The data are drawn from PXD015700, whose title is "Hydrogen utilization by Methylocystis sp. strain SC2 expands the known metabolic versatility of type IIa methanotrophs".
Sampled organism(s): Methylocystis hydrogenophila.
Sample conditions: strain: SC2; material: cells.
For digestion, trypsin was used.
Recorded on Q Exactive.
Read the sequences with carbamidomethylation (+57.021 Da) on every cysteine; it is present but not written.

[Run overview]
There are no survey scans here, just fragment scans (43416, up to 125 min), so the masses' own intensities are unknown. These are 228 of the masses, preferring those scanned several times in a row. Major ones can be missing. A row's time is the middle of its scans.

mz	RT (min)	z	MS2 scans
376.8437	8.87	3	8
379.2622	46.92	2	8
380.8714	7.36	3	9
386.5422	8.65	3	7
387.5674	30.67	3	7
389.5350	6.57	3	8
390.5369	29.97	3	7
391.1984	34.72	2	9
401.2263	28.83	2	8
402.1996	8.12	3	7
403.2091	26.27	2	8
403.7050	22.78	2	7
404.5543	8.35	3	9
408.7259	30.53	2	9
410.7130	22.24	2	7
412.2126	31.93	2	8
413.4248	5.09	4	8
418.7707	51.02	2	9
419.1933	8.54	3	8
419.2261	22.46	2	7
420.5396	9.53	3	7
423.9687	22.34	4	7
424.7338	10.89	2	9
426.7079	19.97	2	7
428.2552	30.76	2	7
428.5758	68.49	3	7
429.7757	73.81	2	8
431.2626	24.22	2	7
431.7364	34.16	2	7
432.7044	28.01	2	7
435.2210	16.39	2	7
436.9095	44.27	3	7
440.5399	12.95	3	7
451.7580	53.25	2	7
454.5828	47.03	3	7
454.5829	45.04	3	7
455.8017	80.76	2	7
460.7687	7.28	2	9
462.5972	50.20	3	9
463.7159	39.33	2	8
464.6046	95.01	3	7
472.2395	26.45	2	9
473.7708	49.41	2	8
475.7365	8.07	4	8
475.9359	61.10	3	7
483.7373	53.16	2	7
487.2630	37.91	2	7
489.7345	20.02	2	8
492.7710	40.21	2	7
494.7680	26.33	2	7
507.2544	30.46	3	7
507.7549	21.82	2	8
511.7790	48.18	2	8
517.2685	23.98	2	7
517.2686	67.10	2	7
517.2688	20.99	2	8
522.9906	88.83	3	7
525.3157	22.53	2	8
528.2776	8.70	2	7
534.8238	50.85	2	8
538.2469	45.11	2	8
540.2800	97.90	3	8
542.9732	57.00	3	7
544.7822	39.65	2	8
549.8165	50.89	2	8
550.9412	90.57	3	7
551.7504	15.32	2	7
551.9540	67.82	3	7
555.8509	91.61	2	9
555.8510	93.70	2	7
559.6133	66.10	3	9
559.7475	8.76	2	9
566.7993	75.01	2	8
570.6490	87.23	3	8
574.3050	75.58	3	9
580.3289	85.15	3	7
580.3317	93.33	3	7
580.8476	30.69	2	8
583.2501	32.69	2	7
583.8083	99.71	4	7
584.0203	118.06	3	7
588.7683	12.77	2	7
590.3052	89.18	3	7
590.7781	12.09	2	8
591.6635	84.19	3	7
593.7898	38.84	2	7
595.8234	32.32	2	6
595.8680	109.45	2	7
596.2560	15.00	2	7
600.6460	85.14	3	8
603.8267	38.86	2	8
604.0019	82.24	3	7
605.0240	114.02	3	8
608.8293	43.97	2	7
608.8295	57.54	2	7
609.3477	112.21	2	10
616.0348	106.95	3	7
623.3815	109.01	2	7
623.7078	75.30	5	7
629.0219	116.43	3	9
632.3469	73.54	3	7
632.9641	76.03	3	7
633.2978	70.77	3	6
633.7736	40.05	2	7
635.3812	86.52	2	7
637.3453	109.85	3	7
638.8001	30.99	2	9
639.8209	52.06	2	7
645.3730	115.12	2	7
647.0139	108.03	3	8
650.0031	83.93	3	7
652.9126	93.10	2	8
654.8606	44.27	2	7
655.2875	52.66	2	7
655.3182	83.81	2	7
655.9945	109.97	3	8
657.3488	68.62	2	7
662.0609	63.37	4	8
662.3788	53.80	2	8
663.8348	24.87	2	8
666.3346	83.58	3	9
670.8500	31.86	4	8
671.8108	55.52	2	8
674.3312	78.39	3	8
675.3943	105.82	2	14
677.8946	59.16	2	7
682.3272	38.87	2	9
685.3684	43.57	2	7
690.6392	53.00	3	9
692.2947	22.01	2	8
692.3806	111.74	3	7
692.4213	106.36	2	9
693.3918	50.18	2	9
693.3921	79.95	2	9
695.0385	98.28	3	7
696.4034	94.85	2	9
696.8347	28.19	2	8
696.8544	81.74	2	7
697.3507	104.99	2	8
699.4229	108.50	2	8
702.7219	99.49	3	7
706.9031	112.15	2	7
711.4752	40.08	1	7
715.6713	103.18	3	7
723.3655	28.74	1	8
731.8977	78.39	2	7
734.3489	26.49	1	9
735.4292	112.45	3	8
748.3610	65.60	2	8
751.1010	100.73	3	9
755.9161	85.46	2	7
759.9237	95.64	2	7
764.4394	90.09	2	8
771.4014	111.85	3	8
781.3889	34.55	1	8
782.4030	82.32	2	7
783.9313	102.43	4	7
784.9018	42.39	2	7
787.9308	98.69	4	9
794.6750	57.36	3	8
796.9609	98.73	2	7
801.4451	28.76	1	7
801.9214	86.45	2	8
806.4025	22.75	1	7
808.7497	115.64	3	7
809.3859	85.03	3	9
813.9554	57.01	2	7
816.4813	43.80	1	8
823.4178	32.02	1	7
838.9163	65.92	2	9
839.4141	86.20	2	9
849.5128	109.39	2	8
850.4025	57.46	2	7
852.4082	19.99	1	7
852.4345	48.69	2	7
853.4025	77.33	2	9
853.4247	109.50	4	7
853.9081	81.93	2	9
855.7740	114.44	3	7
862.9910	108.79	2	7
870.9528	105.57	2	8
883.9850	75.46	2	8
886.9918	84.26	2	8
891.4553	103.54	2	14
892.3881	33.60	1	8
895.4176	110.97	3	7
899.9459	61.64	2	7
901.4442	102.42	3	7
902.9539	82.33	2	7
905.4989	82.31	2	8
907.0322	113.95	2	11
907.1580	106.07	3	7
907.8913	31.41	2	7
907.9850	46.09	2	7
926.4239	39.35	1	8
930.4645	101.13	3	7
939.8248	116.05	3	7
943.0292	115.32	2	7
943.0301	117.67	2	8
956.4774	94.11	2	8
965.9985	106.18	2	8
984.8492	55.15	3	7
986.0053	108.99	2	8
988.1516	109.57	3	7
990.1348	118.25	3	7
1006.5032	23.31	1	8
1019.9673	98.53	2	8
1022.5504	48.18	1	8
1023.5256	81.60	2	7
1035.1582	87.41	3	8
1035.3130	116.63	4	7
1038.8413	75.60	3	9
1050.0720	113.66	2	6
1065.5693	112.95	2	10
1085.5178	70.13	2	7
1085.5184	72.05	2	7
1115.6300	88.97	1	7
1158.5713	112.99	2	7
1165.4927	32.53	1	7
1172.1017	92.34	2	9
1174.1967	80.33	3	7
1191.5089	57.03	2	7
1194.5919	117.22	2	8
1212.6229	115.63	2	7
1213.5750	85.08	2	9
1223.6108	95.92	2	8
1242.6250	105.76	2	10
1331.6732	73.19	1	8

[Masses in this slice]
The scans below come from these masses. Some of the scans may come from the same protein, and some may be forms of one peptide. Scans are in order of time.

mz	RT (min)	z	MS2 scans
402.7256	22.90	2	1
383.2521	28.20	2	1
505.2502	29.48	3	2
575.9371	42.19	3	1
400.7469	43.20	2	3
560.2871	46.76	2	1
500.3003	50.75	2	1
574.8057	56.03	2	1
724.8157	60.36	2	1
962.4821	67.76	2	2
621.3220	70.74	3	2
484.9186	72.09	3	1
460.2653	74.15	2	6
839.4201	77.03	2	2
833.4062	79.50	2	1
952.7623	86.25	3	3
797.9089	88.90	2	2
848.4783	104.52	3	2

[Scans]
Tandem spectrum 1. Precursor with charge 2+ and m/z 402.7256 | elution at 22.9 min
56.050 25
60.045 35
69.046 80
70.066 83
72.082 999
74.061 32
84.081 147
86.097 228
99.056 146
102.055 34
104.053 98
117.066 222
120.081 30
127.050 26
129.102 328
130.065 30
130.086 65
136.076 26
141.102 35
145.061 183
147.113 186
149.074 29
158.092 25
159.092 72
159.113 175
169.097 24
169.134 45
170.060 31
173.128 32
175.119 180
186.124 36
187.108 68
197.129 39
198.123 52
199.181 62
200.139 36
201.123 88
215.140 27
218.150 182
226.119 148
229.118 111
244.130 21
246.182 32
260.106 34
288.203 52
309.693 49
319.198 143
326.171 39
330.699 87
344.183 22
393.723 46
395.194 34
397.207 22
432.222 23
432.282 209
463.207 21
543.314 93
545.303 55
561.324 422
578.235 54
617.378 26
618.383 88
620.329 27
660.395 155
Plausible peptides: {"GSVELTAK": "almost certain"}
Explained peaks:
- 72.082: V immonium
- 561.324: y5
- 129.102: y1-H2O
- 86.097: L/I immonium
- 117.066: a2
- 432.282: y4
- 147.113: y1
- 145.061: b2
- 218.150: y2
- 159.113: SV-CO internal
- 660.395: y6
- 226.119: b3-H2O
- 84.081: K-NH3 immonium
- 319.198: y3
- 229.118: VE internal
- 543.314: y5-H2O
- 201.123: y2-NH3
- 330.699: y6++
- 187.108: SV internal
- 130.086: y1-NH3
- 393.723: precursor-H2O++
- 326.171: ELT-H2O internal
- 197.129: LT-H2O internal
- 200.139: y2-H2O
- 60.045: S immonium
- 102.055: E immonium
- 74.061: T immonium
- 215.140: LT internal
- 127.050: b2-H2O
- 169.097: SV-H2O internal
- 344.183: ELT internal
- 244.130: b3

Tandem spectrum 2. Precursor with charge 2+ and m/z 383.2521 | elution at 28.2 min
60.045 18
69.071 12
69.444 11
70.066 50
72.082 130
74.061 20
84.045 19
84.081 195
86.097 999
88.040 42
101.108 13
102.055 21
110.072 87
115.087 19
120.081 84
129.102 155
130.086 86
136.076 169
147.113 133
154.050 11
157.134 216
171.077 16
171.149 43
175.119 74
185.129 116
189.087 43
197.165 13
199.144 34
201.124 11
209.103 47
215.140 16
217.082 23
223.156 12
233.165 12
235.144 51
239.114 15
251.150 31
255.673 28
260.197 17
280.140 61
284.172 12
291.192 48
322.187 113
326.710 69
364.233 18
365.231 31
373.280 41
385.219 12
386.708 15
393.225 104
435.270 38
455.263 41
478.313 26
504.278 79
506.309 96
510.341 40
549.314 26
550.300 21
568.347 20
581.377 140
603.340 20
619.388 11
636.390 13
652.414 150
Plausible peptides: {"LAAHIIK": "almost certain"}
Explained peaks:
- 86.097: L/I immonium
- 157.134: a2
- 84.081: K-NH3 immonium
- 129.102: y1-H2O
- 652.414: y6
- 581.377: y5
- 147.113: y1
- 185.129: b2
- 322.187: AHI internal
- 393.225: b4
- 506.309: b5
- 110.072: H immonium
- 130.086: y1-NH3
- 326.710: y6++
- 280.140: AAH internal
- 291.192: y5++
- 209.103: AH internal
- 373.280: y3
- 510.341: y4
- 435.270: AHII internal
- 251.150: HI internal
- 365.231: a4
- 255.673: y4++
- 478.313: a5
- 364.233: HII internal
- 260.197: y2
- 101.108: K immonium
- 223.156: HI-CO internal
- 619.388: b6

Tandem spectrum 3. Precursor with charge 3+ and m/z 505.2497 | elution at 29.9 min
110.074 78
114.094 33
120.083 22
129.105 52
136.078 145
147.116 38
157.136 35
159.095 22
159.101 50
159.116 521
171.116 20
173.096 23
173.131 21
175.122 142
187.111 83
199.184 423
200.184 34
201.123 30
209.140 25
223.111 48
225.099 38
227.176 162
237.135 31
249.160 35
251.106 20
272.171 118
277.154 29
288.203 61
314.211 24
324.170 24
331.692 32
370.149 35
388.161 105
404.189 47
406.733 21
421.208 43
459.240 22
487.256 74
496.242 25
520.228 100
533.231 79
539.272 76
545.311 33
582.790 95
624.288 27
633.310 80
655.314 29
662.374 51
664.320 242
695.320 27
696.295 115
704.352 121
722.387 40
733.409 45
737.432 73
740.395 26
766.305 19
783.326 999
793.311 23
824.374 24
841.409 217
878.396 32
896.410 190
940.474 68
Plausible peptides: {"SVYSHVHALGQCR": "almost certain"}
Explained peaks:
- 159.116: a2
- 664.320: y11++
- 841.409: y7
- 136.078: Y immonium
- 175.122: y1
- 704.352: y6
- 388.161: YSH internal
- 520.228: y4
- 582.790: y10++
- 187.111: b2
- 633.310: y5
- 110.074: H immonium
- 539.272: y9++
- 940.474: y8
- 421.208: y7++
- 370.149: YSH-H2O internal
- 655.314: b6-H2O
- 824.374: y7-NH3

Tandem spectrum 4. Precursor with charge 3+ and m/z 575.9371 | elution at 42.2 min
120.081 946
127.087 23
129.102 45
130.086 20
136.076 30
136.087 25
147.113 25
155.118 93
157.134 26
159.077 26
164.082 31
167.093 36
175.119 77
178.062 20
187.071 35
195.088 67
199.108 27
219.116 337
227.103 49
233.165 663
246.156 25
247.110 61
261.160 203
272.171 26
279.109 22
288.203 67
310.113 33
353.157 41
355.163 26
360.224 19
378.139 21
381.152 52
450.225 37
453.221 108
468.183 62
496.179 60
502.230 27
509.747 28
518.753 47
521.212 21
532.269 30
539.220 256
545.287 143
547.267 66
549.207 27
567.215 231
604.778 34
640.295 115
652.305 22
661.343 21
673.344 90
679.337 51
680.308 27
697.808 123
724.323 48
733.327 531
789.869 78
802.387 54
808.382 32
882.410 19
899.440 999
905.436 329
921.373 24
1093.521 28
Plausible peptides: {"FLADADGHPEQPAMAR": "almost certain"}
Explained peaks:
- 899.440: y8
- 120.081: F immonium
- 233.165: a2
- 733.327: y14++
- 261.160: b2
- 545.287: y5
- 697.808: y13++
- 640.295: y12++
- 673.344: y6
- 789.869: y15++
- 175.119: y1
- 195.088: GH internal
- 547.267: y10++
- 802.387: y7
- 381.152: ADGH internal
- 227.103: PE internal
- 724.323: y14-H2O++
- 518.753: y9++
- 450.225: y8++
- 167.093: GH-CO internal
- 187.071: AD internal
- 604.778: y11++
- 310.113: DGH internal
- 1093.521: y10
- 509.747: y9-H2O++
- 199.108: PE-CO internal
- 159.077: AD-CO internal
- 355.163: PEQ internal
- 246.156: y2
- 882.410: y8-NH3

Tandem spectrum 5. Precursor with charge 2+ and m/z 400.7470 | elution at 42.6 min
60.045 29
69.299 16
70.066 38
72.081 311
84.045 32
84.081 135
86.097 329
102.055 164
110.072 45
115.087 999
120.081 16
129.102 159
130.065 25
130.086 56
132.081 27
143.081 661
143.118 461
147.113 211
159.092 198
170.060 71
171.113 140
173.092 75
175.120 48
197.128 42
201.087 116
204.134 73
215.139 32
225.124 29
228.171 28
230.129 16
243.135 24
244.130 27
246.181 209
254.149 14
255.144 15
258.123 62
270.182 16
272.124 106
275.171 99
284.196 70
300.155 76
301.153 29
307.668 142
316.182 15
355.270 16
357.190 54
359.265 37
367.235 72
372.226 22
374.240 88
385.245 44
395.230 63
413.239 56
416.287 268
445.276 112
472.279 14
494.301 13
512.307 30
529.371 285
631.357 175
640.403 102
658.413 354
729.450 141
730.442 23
Plausible peptides: {"AAELGLVK": "almost certain"}
Explained peaks:
- 115.087: a2
- 143.081: b2
- 658.413: y6
- 86.097: L/I immonium
- 72.081: V immonium
- 529.371: y5
- 416.287: y4
- 147.113: y1
- 246.181: y2
- 102.055: E immonium
- 129.102: y1-H2O
- 729.450: y7
- 84.081: K-NH3 immonium
- 201.087: AE internal
- 272.124: b3
- 640.403: y6-H2O
- 300.155: ELG internal
- 173.092: AE-CO internal
- 284.196: LGL internal
- 130.086: y1-NH3
- 413.239: ELGL internal
- 359.265: y3
- 215.139: EL-CO internal
- 84.045: E-H2O immonium
- 225.124: EL-H2O internal
- 228.171: y2-H2O
- 244.130: a3
- 243.135: EL internal
- 270.182: GLV internal
Likely also present: AVWAVAGK, 2+, precursor 401.23. Ions: b2 171.113, y2 204.134, y3 275.171, b3 357.190, y4 374.240, y5 445.276, y6 631.357

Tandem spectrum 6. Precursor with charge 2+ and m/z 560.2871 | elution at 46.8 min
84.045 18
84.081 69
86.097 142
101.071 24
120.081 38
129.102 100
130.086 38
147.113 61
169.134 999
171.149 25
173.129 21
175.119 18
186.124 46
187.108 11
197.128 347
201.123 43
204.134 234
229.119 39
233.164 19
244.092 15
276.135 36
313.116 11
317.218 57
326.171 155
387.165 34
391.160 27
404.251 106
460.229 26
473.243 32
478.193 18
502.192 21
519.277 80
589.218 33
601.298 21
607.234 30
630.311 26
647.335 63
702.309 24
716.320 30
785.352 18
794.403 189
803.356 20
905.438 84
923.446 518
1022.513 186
Plausible peptides: {"PVEFQDSIGK": "almost certain"}
Explained peaks:
- 169.134: a2
- 923.446: y8
- 197.128: b2
- 204.134: y2
- 794.403: y7
- 1022.513: y9
- 326.171: b3
- 86.097: L/I immonium
- 404.251: y4
- 129.102: y1-H2O
- 905.438: y8-H2O
- 519.277: y5
- 84.081: K-NH3 immonium
- 647.335: y6
- 147.113: y1
- 317.218: y3
- 186.124: y2-H2O
- 201.123: SI internal
- 229.119: VE internal
- 130.086: y1-NH3
- 120.081: F immonium
- 276.135: FQ internal
- 473.243: b4
- 716.320: b6
- 391.160: FQD internal
- 630.311: y6-NH3
- 101.071: Q immonium
- 601.298: b5
- 173.129: SI-CO internal
- 803.356: b7
- 478.193: FQDS internal
- 84.045: E-H2O immonium
- 785.352: b7-H2O
- 244.092: QD internal
- 187.108: y2-NH3

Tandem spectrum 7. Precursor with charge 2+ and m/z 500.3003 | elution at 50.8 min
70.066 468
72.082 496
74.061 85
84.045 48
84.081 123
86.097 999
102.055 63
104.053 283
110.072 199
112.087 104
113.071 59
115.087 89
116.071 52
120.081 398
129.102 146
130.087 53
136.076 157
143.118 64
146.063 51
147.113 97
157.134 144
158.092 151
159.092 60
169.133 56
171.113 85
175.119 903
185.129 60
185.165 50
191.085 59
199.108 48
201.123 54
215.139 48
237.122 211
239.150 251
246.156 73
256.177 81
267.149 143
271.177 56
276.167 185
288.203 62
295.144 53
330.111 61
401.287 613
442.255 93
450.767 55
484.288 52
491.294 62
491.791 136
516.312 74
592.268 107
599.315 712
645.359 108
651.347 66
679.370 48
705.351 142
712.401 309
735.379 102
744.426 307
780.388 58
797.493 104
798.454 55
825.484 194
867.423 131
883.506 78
Plausible peptides: {"VRVEDLIR": "almost certain"}
Explained peaks:
- 86.097: L/I immonium
- 175.119: y1
- 599.315: b5
- 401.287: y3
- 72.082: V immonium
- 712.401: b6
- 744.426: y6
- 239.150: b2-NH3
- 825.484: b7
- 158.092: y1-NH3
- 491.791: precursor-NH3++
- 645.359: y5
- 112.087: R-NH3 immonium
- 797.493: a7
- 442.255: y7-NH3++
- 256.177: b2
- 883.506: y7-NH3
- 516.312: y4
- 102.055: E immonium
- 288.203: y2
- 491.294: precursor-H2O++
- 271.177: y2-NH3
- 450.767: y7++
- 484.288: b4
- 84.045: E-H2O immonium

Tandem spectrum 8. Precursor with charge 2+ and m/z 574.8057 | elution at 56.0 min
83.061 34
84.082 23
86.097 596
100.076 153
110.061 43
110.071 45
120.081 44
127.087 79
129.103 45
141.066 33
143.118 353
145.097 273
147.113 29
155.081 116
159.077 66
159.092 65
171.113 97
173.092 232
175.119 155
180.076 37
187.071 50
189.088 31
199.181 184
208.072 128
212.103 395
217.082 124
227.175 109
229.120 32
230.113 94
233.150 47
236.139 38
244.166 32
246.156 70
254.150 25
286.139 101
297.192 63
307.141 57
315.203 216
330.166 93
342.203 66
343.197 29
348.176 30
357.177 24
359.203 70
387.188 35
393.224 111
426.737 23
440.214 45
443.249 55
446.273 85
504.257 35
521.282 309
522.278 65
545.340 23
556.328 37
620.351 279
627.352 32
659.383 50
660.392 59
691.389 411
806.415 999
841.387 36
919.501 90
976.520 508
Plausible peptides: {"ATGIDAVQFAR": "almost certain"}
Explained peaks:
- 806.415: y7
- 86.097: L/I immonium
- 976.520: y9
- 691.389: y6
- 212.103: b3-H2O
- 143.118: GI-CO internal
- 521.282: y4
- 620.351: y5
- 145.097: a2
- 173.092: b2
- 315.203: a4
- 175.119: y1
- 155.081: b2-H2O
- 393.224: y3
- 286.139: GID internal
- 171.113: GI internal
- 230.113: b3
- 919.501: y8
- 246.156: y2
- 159.077: TG internal
- 187.071: DA internal
- 440.214: b5-H2O
- 120.081: F immonium
- 387.188: TGID internal
- 504.257: y4-NH3
- 141.066: TG-H2O internal
- 229.120: ID internal
- 343.197: b4
- 357.177: GIDA internal

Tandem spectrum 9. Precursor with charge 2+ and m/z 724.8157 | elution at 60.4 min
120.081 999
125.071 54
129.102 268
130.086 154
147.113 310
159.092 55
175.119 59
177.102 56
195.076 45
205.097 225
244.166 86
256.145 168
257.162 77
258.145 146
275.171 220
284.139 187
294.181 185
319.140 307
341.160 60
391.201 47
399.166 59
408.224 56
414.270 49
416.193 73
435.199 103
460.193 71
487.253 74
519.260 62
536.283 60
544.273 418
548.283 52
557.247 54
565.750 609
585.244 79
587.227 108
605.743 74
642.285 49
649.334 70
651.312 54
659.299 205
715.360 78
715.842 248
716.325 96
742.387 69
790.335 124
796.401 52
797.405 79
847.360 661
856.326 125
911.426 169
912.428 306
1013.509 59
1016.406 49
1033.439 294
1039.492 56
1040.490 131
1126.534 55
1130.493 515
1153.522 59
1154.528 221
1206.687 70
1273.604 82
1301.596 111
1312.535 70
Plausible peptides: {"FGNPWGMDGPDQK": "almost certain"}
Explained peaks:
- 120.081: F immonium
- 847.360: y8
- 565.750: y10++
- 1130.493: y10
- 544.273: y5
- 147.113: y1
- 319.140: b3
- 1033.439: y9
- 129.102: y1-H2O
- 205.097: b2
- 275.171: y2
- 659.299: b6
- 284.139: PW internal
- 256.145: PW-CO internal
- 130.086: y1-NH3
- 258.145: y2-NH3
- 790.335: b7
- 587.227: PWGMD internal
- 585.244: b5-NH3
- 257.162: y2-H2O
- 487.253: y4
- 416.193: b4
- 341.160: PWG internal
- 399.166: b4-NH3
- 177.102: a2
- 159.092: W immonium
- 1016.406: y9-NH3

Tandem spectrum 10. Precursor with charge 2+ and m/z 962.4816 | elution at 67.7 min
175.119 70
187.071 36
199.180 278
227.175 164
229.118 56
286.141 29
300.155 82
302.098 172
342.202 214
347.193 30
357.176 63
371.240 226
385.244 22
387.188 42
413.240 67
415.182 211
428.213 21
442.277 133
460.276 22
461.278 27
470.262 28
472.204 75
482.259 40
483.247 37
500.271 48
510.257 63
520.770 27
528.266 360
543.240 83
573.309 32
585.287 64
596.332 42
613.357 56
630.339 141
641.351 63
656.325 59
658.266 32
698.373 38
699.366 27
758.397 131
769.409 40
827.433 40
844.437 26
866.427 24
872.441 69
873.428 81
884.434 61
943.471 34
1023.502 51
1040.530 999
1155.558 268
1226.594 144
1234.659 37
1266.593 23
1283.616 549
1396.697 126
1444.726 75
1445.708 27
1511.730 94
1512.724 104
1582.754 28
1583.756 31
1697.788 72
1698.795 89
Plausible peptides: none found

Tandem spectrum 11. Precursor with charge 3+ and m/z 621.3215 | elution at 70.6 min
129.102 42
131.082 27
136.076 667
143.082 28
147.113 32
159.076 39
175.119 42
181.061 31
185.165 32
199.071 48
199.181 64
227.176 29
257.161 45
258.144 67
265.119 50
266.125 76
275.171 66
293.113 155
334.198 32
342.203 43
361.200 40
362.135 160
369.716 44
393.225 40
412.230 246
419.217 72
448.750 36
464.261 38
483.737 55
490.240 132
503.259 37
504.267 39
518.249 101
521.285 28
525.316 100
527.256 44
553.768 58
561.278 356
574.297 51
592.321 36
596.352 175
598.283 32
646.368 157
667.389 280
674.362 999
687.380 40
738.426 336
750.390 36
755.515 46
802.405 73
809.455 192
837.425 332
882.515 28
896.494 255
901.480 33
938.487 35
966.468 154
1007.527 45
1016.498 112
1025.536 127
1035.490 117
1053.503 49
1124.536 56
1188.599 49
Plausible peptides: {"RAFDAIYESAAAAIHQK": "almost certain"}
Explained peaks:
- 674.362: b6
- 136.076: Y immonium
- 561.278: b5
- 738.426: y7
- 837.425: b7
- 667.389: y6
- 896.494: y9
- 412.230: y3
- 809.455: y8
- 596.352: y5
- 646.368: a6
- 293.113: YE internal
- 966.468: b8
- 490.240: b4
- 1025.536: y10
- 1035.490: b9-H2O
- 518.249: b9-H2O++
- 525.316: y4
- 266.125: HQ internal
- 419.217: b7++
- 258.144: y2-NH3
- 275.171: y2
- 553.768: b10-H2O++
- 1124.536: b10
- 483.737: b8++
- 265.119: YE-CO internal
- 1053.503: b9
- 1188.599: y11
- 1007.527: y10-H2O
- 257.161: y2-H2O
- 527.256: b9++
- 369.716: y7++
- 129.102: y1-H2O
- 361.200: y7-NH3++
- 393.225: AAIH internal
- 159.076: SA internal
- 504.267: y10-H2O++
- 448.750: y9++
- 147.113: y1
- 334.198: y6++
- 143.082: AA internal
- 131.082: SA-CO internal

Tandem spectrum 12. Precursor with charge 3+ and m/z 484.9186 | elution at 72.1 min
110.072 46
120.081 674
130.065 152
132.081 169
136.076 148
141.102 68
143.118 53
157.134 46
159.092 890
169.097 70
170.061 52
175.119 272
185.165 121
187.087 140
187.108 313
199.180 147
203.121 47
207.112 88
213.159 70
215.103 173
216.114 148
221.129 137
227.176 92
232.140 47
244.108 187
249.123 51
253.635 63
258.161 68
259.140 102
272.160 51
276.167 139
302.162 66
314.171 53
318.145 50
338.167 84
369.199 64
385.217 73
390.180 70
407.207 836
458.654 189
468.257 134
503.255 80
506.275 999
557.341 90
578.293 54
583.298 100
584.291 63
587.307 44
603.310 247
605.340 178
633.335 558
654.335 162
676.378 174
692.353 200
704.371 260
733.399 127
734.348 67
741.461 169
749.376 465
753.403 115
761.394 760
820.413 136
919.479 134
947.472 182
Plausible peptides: {"RVETFAGWVMTR": "almost certain"}
Explained peaks:
- 506.275: y4
- 159.092: W immonium
- 407.207: y3
- 761.394: b7
- 120.081: b2-NH3++
- 633.335: b5
- 749.376: y6
- 175.119: y1
- 704.371: b6
- 692.353: y5
- 244.108: GW internal
- 947.472: b8
- 605.340: a5
- 676.378: a6
- 216.114: GW-CO internal
- 276.167: y2
- 221.129: TF-CO internal
- 820.413: y7
- 919.479: a8
- 468.257: b4-H2O
- 733.399: a7
- 259.140: y2-NH3
- 338.167: y5-NH3++
- 385.217: b3
- 390.180: y3-NH3
- 249.123: TF internal

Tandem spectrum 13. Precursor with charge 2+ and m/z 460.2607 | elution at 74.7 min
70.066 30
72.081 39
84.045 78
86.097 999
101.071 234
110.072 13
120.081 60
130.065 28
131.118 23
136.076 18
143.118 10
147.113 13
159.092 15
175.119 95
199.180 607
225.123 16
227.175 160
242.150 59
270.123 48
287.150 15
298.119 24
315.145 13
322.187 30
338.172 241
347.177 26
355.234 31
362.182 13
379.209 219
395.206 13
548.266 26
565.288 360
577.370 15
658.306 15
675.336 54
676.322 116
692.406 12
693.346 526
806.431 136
Plausible peptides: {"LLQWGFR": "almost certain"}
Explained peaks:
- 86.097: L/I immonium
- 199.180: a2
- 693.346: y5
- 565.288: y4
- 101.071: Q immonium
- 379.209: y3
- 227.175: b2
- 806.431: y6
- 676.322: y5-NH3
- 175.119: y1
- 84.045: Q-NH3 immonium
- 120.081: F immonium
- 242.150: LQ internal
- 355.234: b3
- 322.187: y2
- 548.266: y4-NH3
- 347.177: y5++
- 159.092: W immonium
- 287.150: QW-CO internal
- 362.182: y3-NH3
- 315.145: QW internal
- 395.206: y6-NH3++

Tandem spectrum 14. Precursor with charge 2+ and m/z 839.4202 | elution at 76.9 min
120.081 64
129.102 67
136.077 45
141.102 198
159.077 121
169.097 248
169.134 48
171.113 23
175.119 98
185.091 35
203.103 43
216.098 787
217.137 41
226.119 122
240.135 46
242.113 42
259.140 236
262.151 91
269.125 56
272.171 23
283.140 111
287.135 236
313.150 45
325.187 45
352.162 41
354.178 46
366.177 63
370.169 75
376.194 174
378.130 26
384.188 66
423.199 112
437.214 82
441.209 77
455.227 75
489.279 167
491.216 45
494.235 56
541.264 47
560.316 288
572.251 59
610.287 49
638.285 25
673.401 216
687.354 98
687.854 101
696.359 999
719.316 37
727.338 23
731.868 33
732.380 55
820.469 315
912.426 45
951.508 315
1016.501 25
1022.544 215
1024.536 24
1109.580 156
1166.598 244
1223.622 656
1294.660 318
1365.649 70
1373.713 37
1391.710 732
Plausible peptides: {"TGGAPAGGSAMFLALNSR": "almost certain"}
Explained peaks:
- 696.359: y14++
- 216.098: b3
- 1391.710: y14
- 1223.622: y12
- 1294.660: y13
- 951.508: y8
- 820.469: y7
- 560.316: y5
- 169.097: AP internal
- 1166.598: y11
- 287.135: b4
- 259.140: a4
- 673.401: y6
- 1022.544: y9
- 141.102: AP-CO internal
- 376.194: y3
- 489.279: y4
- 1109.580: y10
- 226.119: GAP internal
- 159.077: b2
- 283.140: GGAP internal
- 687.854: y14-H2O++ isotope
- 175.119: y1
- 687.354: y14-H2O++
- 262.151: y2
- 437.214: b6-H2O
- 441.209: PAGGSA internal
- 370.169: PAGGS internal
- 455.227: b6
- 384.188: b5
- 120.081: F immonium
- 366.177: b5-H2O
- 269.125: b4-H2O
- 494.235: b7-H2O
- 240.135: APA internal
- 1373.713: y14-H2O
- 638.285: b9-H2O
- 727.338: b10

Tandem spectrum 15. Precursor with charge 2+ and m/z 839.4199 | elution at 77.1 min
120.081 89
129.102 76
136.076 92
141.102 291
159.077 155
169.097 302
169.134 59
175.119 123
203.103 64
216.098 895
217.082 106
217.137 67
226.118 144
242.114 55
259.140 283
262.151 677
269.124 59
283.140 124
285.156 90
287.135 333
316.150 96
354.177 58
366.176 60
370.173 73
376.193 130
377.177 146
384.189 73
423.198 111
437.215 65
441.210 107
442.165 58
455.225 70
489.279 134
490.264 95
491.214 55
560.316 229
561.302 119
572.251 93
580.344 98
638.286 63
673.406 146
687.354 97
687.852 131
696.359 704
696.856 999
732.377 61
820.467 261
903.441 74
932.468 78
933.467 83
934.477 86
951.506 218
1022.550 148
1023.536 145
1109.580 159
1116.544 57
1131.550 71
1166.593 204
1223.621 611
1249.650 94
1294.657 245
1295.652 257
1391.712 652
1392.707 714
The same precursor as scan 14 and at about the same time. Recurring here: that scan's y8, y9, y10, y11, y12, y13, y14 and y14++.
Plausible peptides: {"TGGAPAGGSAMFLALNSR": "almost certain"}
Explained peaks:
- 696.856: y14++ isotope
- 216.098: b3
- 1392.707: y14 isotope
- 696.359: y14++
- 262.151: y2
- 1391.712: y14
- 1223.621: y12
- 287.135: b4
- 169.097: AP internal
- 141.102: AP-CO internal
- 259.140: a4
- 820.467: y7
- 1295.652: y13 isotope
- 1294.657: y13
- 560.316: y5
- 951.506: y8
- 1166.593: y11
- 1109.580: y10
- 159.077: b2
- 1022.550: y9
- 673.406: y6
- 226.118: GAP internal
- 489.279: y4
- 687.852: y14-NH3++
- 376.193: y3
- 283.140: GGAP internal
- 175.119: y1
- 441.210: PAGGSA internal
- 687.354: y14-H2O++
- 120.081: F immonium
- 934.477: y8-NH3
- 384.189: b5
- 370.173: PAGGS internal
- 455.225: b6
- 437.215: b6-H2O
- 638.286: b9-H2O
- 366.176: b5-H2O
- 269.124: b4-H2O

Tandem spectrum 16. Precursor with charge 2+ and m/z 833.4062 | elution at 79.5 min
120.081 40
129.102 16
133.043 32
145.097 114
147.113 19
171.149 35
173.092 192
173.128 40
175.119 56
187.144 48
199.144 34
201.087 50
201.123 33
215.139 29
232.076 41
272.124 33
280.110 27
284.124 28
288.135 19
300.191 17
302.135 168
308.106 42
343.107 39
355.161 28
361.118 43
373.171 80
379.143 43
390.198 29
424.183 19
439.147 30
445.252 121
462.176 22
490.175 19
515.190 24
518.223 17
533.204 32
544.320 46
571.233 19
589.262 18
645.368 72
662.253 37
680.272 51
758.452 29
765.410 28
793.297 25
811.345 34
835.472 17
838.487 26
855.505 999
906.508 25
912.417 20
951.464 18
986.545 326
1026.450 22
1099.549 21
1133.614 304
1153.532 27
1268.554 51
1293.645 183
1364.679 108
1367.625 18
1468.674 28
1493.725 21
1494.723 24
Plausible peptides: {"TAEACFMPLTVGGGVR": "almost certain"}
Explained peaks:
- 855.505: y9
- 986.545: y10
- 1133.614: y11
- 173.092: b2
- 1293.645: y12
- 302.135: b3
- 445.252: y5
- 145.097: a2
- 1364.679: y13
- 373.171: b4
- 645.368: y7
- 175.119: y1
- 680.272: b6
- 201.087: AE internal
- 187.144: LT-CO internal
- 544.320: y6
- 379.143: ACF internal
- 361.118: EAC internal
- 308.106: CF internal
- 232.076: AC internal
- 120.081: F immonium
- 173.128: TV-CO internal
- 343.107: EAC-H2O internal
- 272.124: AEA internal
- 201.123: TV internal
- 533.204: b5
- 133.043: C(cam) immonium
- 439.147: CFM internal
- 215.139: LT internal
- 758.452: y8
- 284.124: b3-H2O
- 355.161: b4-H2O
- 280.110: CF-CO internal
- 793.297: b7-H2O
- 1494.723: y14 isotope
- 515.190: b5-H2O
- 1493.725: y14

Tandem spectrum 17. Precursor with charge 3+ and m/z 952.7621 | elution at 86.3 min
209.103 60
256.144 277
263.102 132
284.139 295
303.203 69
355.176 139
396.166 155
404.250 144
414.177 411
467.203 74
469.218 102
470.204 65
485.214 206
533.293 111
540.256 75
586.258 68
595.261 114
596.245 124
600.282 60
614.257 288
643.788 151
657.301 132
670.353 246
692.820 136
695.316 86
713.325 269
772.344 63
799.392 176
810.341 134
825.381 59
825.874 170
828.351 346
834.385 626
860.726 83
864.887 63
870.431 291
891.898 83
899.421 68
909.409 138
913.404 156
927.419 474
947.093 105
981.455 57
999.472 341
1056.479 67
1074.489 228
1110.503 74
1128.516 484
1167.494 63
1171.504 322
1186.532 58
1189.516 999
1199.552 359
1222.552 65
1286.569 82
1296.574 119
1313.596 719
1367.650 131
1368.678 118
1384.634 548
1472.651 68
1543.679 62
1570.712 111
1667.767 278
Plausible peptides: unidentified

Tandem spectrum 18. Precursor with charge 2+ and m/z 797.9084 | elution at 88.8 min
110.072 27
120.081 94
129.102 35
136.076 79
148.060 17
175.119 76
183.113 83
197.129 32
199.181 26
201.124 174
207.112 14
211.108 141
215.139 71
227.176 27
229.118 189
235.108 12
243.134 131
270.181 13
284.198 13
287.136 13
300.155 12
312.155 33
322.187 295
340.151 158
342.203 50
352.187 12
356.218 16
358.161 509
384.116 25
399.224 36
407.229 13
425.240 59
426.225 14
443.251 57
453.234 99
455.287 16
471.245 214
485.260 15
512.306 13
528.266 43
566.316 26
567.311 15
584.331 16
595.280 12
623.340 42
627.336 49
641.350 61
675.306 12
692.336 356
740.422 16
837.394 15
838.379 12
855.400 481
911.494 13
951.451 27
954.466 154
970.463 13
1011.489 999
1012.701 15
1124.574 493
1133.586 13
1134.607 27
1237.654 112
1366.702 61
Plausible peptides: {"EVEILGVYPASDFR": "almost certain"}
Explained peaks:
- 1011.489: y9
- 358.161: b3
- 1124.574: y10
- 855.400: y7
- 692.336: y6
- 322.187: y2
- 471.245: b4
- 229.118: b2
- 201.124: a2
- 340.151: b3-H2O
- 954.466: y8
- 211.108: b2-H2O
- 243.134: EI internal
- 1237.654: y11
- 453.234: b4-H2O
- 120.081: F immonium
- 136.076: Y immonium
- 175.119: y1
- 215.139: EI-CO internal
- 1366.702: y12
- 641.350: b6
- 443.251: a4
- 342.203: VEI internal
- 623.340: b6-H2O
- 227.176: IL internal
- 199.181: IL-CO internal
- 566.316: b5-H2O
- 356.218: EIL internal
- 584.331: b5
- 455.287: VEIL internal
- 740.422: b7
- 837.394: y7-H2O
- 284.198: ILG internal
- 270.181: LGV internal
- 675.306: y6-NH3
- 595.280: y5
- 838.379: y7-NH3

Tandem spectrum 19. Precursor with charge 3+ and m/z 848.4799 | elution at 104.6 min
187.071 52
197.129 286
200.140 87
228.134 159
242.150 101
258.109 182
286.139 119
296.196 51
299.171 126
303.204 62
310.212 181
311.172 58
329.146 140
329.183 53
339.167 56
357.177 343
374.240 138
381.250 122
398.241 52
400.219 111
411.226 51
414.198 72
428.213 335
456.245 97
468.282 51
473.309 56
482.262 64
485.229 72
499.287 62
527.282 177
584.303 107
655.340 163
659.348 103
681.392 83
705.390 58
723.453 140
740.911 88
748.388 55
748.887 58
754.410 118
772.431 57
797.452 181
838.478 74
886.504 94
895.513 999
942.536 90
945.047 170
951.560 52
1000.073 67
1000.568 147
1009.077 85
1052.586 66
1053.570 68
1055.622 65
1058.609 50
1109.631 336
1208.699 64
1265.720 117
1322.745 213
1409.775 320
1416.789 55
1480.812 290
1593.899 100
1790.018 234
Plausible peptides: {"AVADAVQVPVIASGGVGTLDHLVAGVK": "almost certain"}
Explained peaks:
- 895.513: y19++
- 357.177: b4
- 1109.631: y11
- 428.213: b5
- 1409.775: y15
- 1480.812: y16
- 197.129: VP internal
- 1790.018: y19
- 1322.745: y14
- 258.109: ADA internal
- 310.212: PVI internal
- 797.452: y17++
- 527.282: b6
- 945.047: y20++
- 655.340: b7
- 228.134: VQ internal
- 1000.568: y21-NH3++
- 723.453: y7
- 374.240: y4
- 299.171: AVQ internal
- 381.250: PVIA internal
- 286.139: VAD internal
- 754.410: b8
- 1265.720: y13
- 400.219: a5
- 242.150: b3
- 1593.899: y17
- 886.504: y19-H2O++
- 740.911: y16++
- 200.140: VQ-CO internal
- 1009.077: y21++
- 838.478: y8
- 414.198: DAVQ internal
- 1000.073: y21-H2O++
- 1208.699: y12
- 499.287: a6
- 303.204: y3
- 705.390: y15++
- 473.309: y5
- 339.167: b4-H2O
- 1416.789: b16-H2O
- 329.183: a4
- 951.560: y9
- 398.241: AVQV internal
- 187.071: AD internal
- 296.196: VPV internal
- 411.226: y8-NH3++
- 468.282: PVIAS internal
- 1058.609: y22++

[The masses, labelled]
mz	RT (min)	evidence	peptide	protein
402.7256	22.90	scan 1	GSVELTAK	serine-type D-Ala-D-Ala carboxypeptidase (A0A3G8M477)
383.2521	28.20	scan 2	LAAHIIK	a variant or close relative of serine-type D-Ala-D-Ala carboxypeptidase (A0A3G8M477)
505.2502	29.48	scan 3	SVYSHVHALGQCR	prephenate dehydratase (A0ABX6EFA1)
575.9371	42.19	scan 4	FLADADGHPEQPAMAR	prephenate dehydratase (A0ABX6EFA1)
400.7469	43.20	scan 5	AAELGLVK	serine-type D-Ala-D-Ala carboxypeptidase (A0A3G8M477)
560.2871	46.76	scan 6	PVEFQDSIGK	Anti-sigma factor NepR domain-containing protein (A0ABX6EHV1)
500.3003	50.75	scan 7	VRVEDLIR	serine-type D-Ala-D-Ala carboxypeptidase (A0A3G8M477)
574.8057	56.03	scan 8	ATGIDAVQFAR	hisF
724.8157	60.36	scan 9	FGNPWGMDGPDQK	serine-type D-Ala-D-Ala carboxypeptidase (A0A3G8M477)
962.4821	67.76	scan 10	no label	-
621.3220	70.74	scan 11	RAFDAIYESAAAAIHQK	serine-type D-Ala-D-Ala carboxypeptidase (A0A3G8M477)
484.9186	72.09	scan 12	RVETFAGWVMTR	Anti-sigma factor NepR domain-containing protein (A0ABX6EHV1)
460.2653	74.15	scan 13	LLQWGFR	serine-type D-Ala-D-Ala carboxypeptidase (A0A3G8M477)
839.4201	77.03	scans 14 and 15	TGGAPAGGSAMFLALNSR	serine-type D-Ala-D-Ala carboxypeptidase (A0A3G8M477)
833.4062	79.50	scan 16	TAEACFMPLTVGGGVR	hisF
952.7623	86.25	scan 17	no label	-
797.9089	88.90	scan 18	EVEILGVYPASDFR	prephenate dehydratase (A0ABX6EFA1)
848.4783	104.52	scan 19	AVADAVQVPVIASGGVGTLDHLVAGVK	hisF

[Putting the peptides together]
- Scans 1, 2, 5, 7, 9, 11, 13, 14 and 15: 8 peptides of serine-type D-Ala-D-Ala carboxypeptidase (EHO51_06695, A0A3G8M477, Methylocystis rosea) or of its close relatives.
- Scans 3, 4 and 18: 3 peptides of prephenate dehydratase (F7D13_03570, A0ABX6EFA1, Methylocystis rosea). These scans cover residues 100-112, 237-252 and 263-276 of its 287 residues.
- Scans 6 and 12: 2 peptides of Anti-sigma factor NepR domain-containing protein (F7D13_09575, A0ABX6EHV1, Methylocystis rosea). These scans cover residues 42-53 and 78-87 of its 130 residues.
- Scans 8, 16 and 19: 3 peptides of Imidazole glycerol phosphate synthase subunit HisF (hisF, A0A3G8M6Y9, Methylocystis rosea). These scans cover residues 69-84, 149-159 and 190-216 of its 259 residues.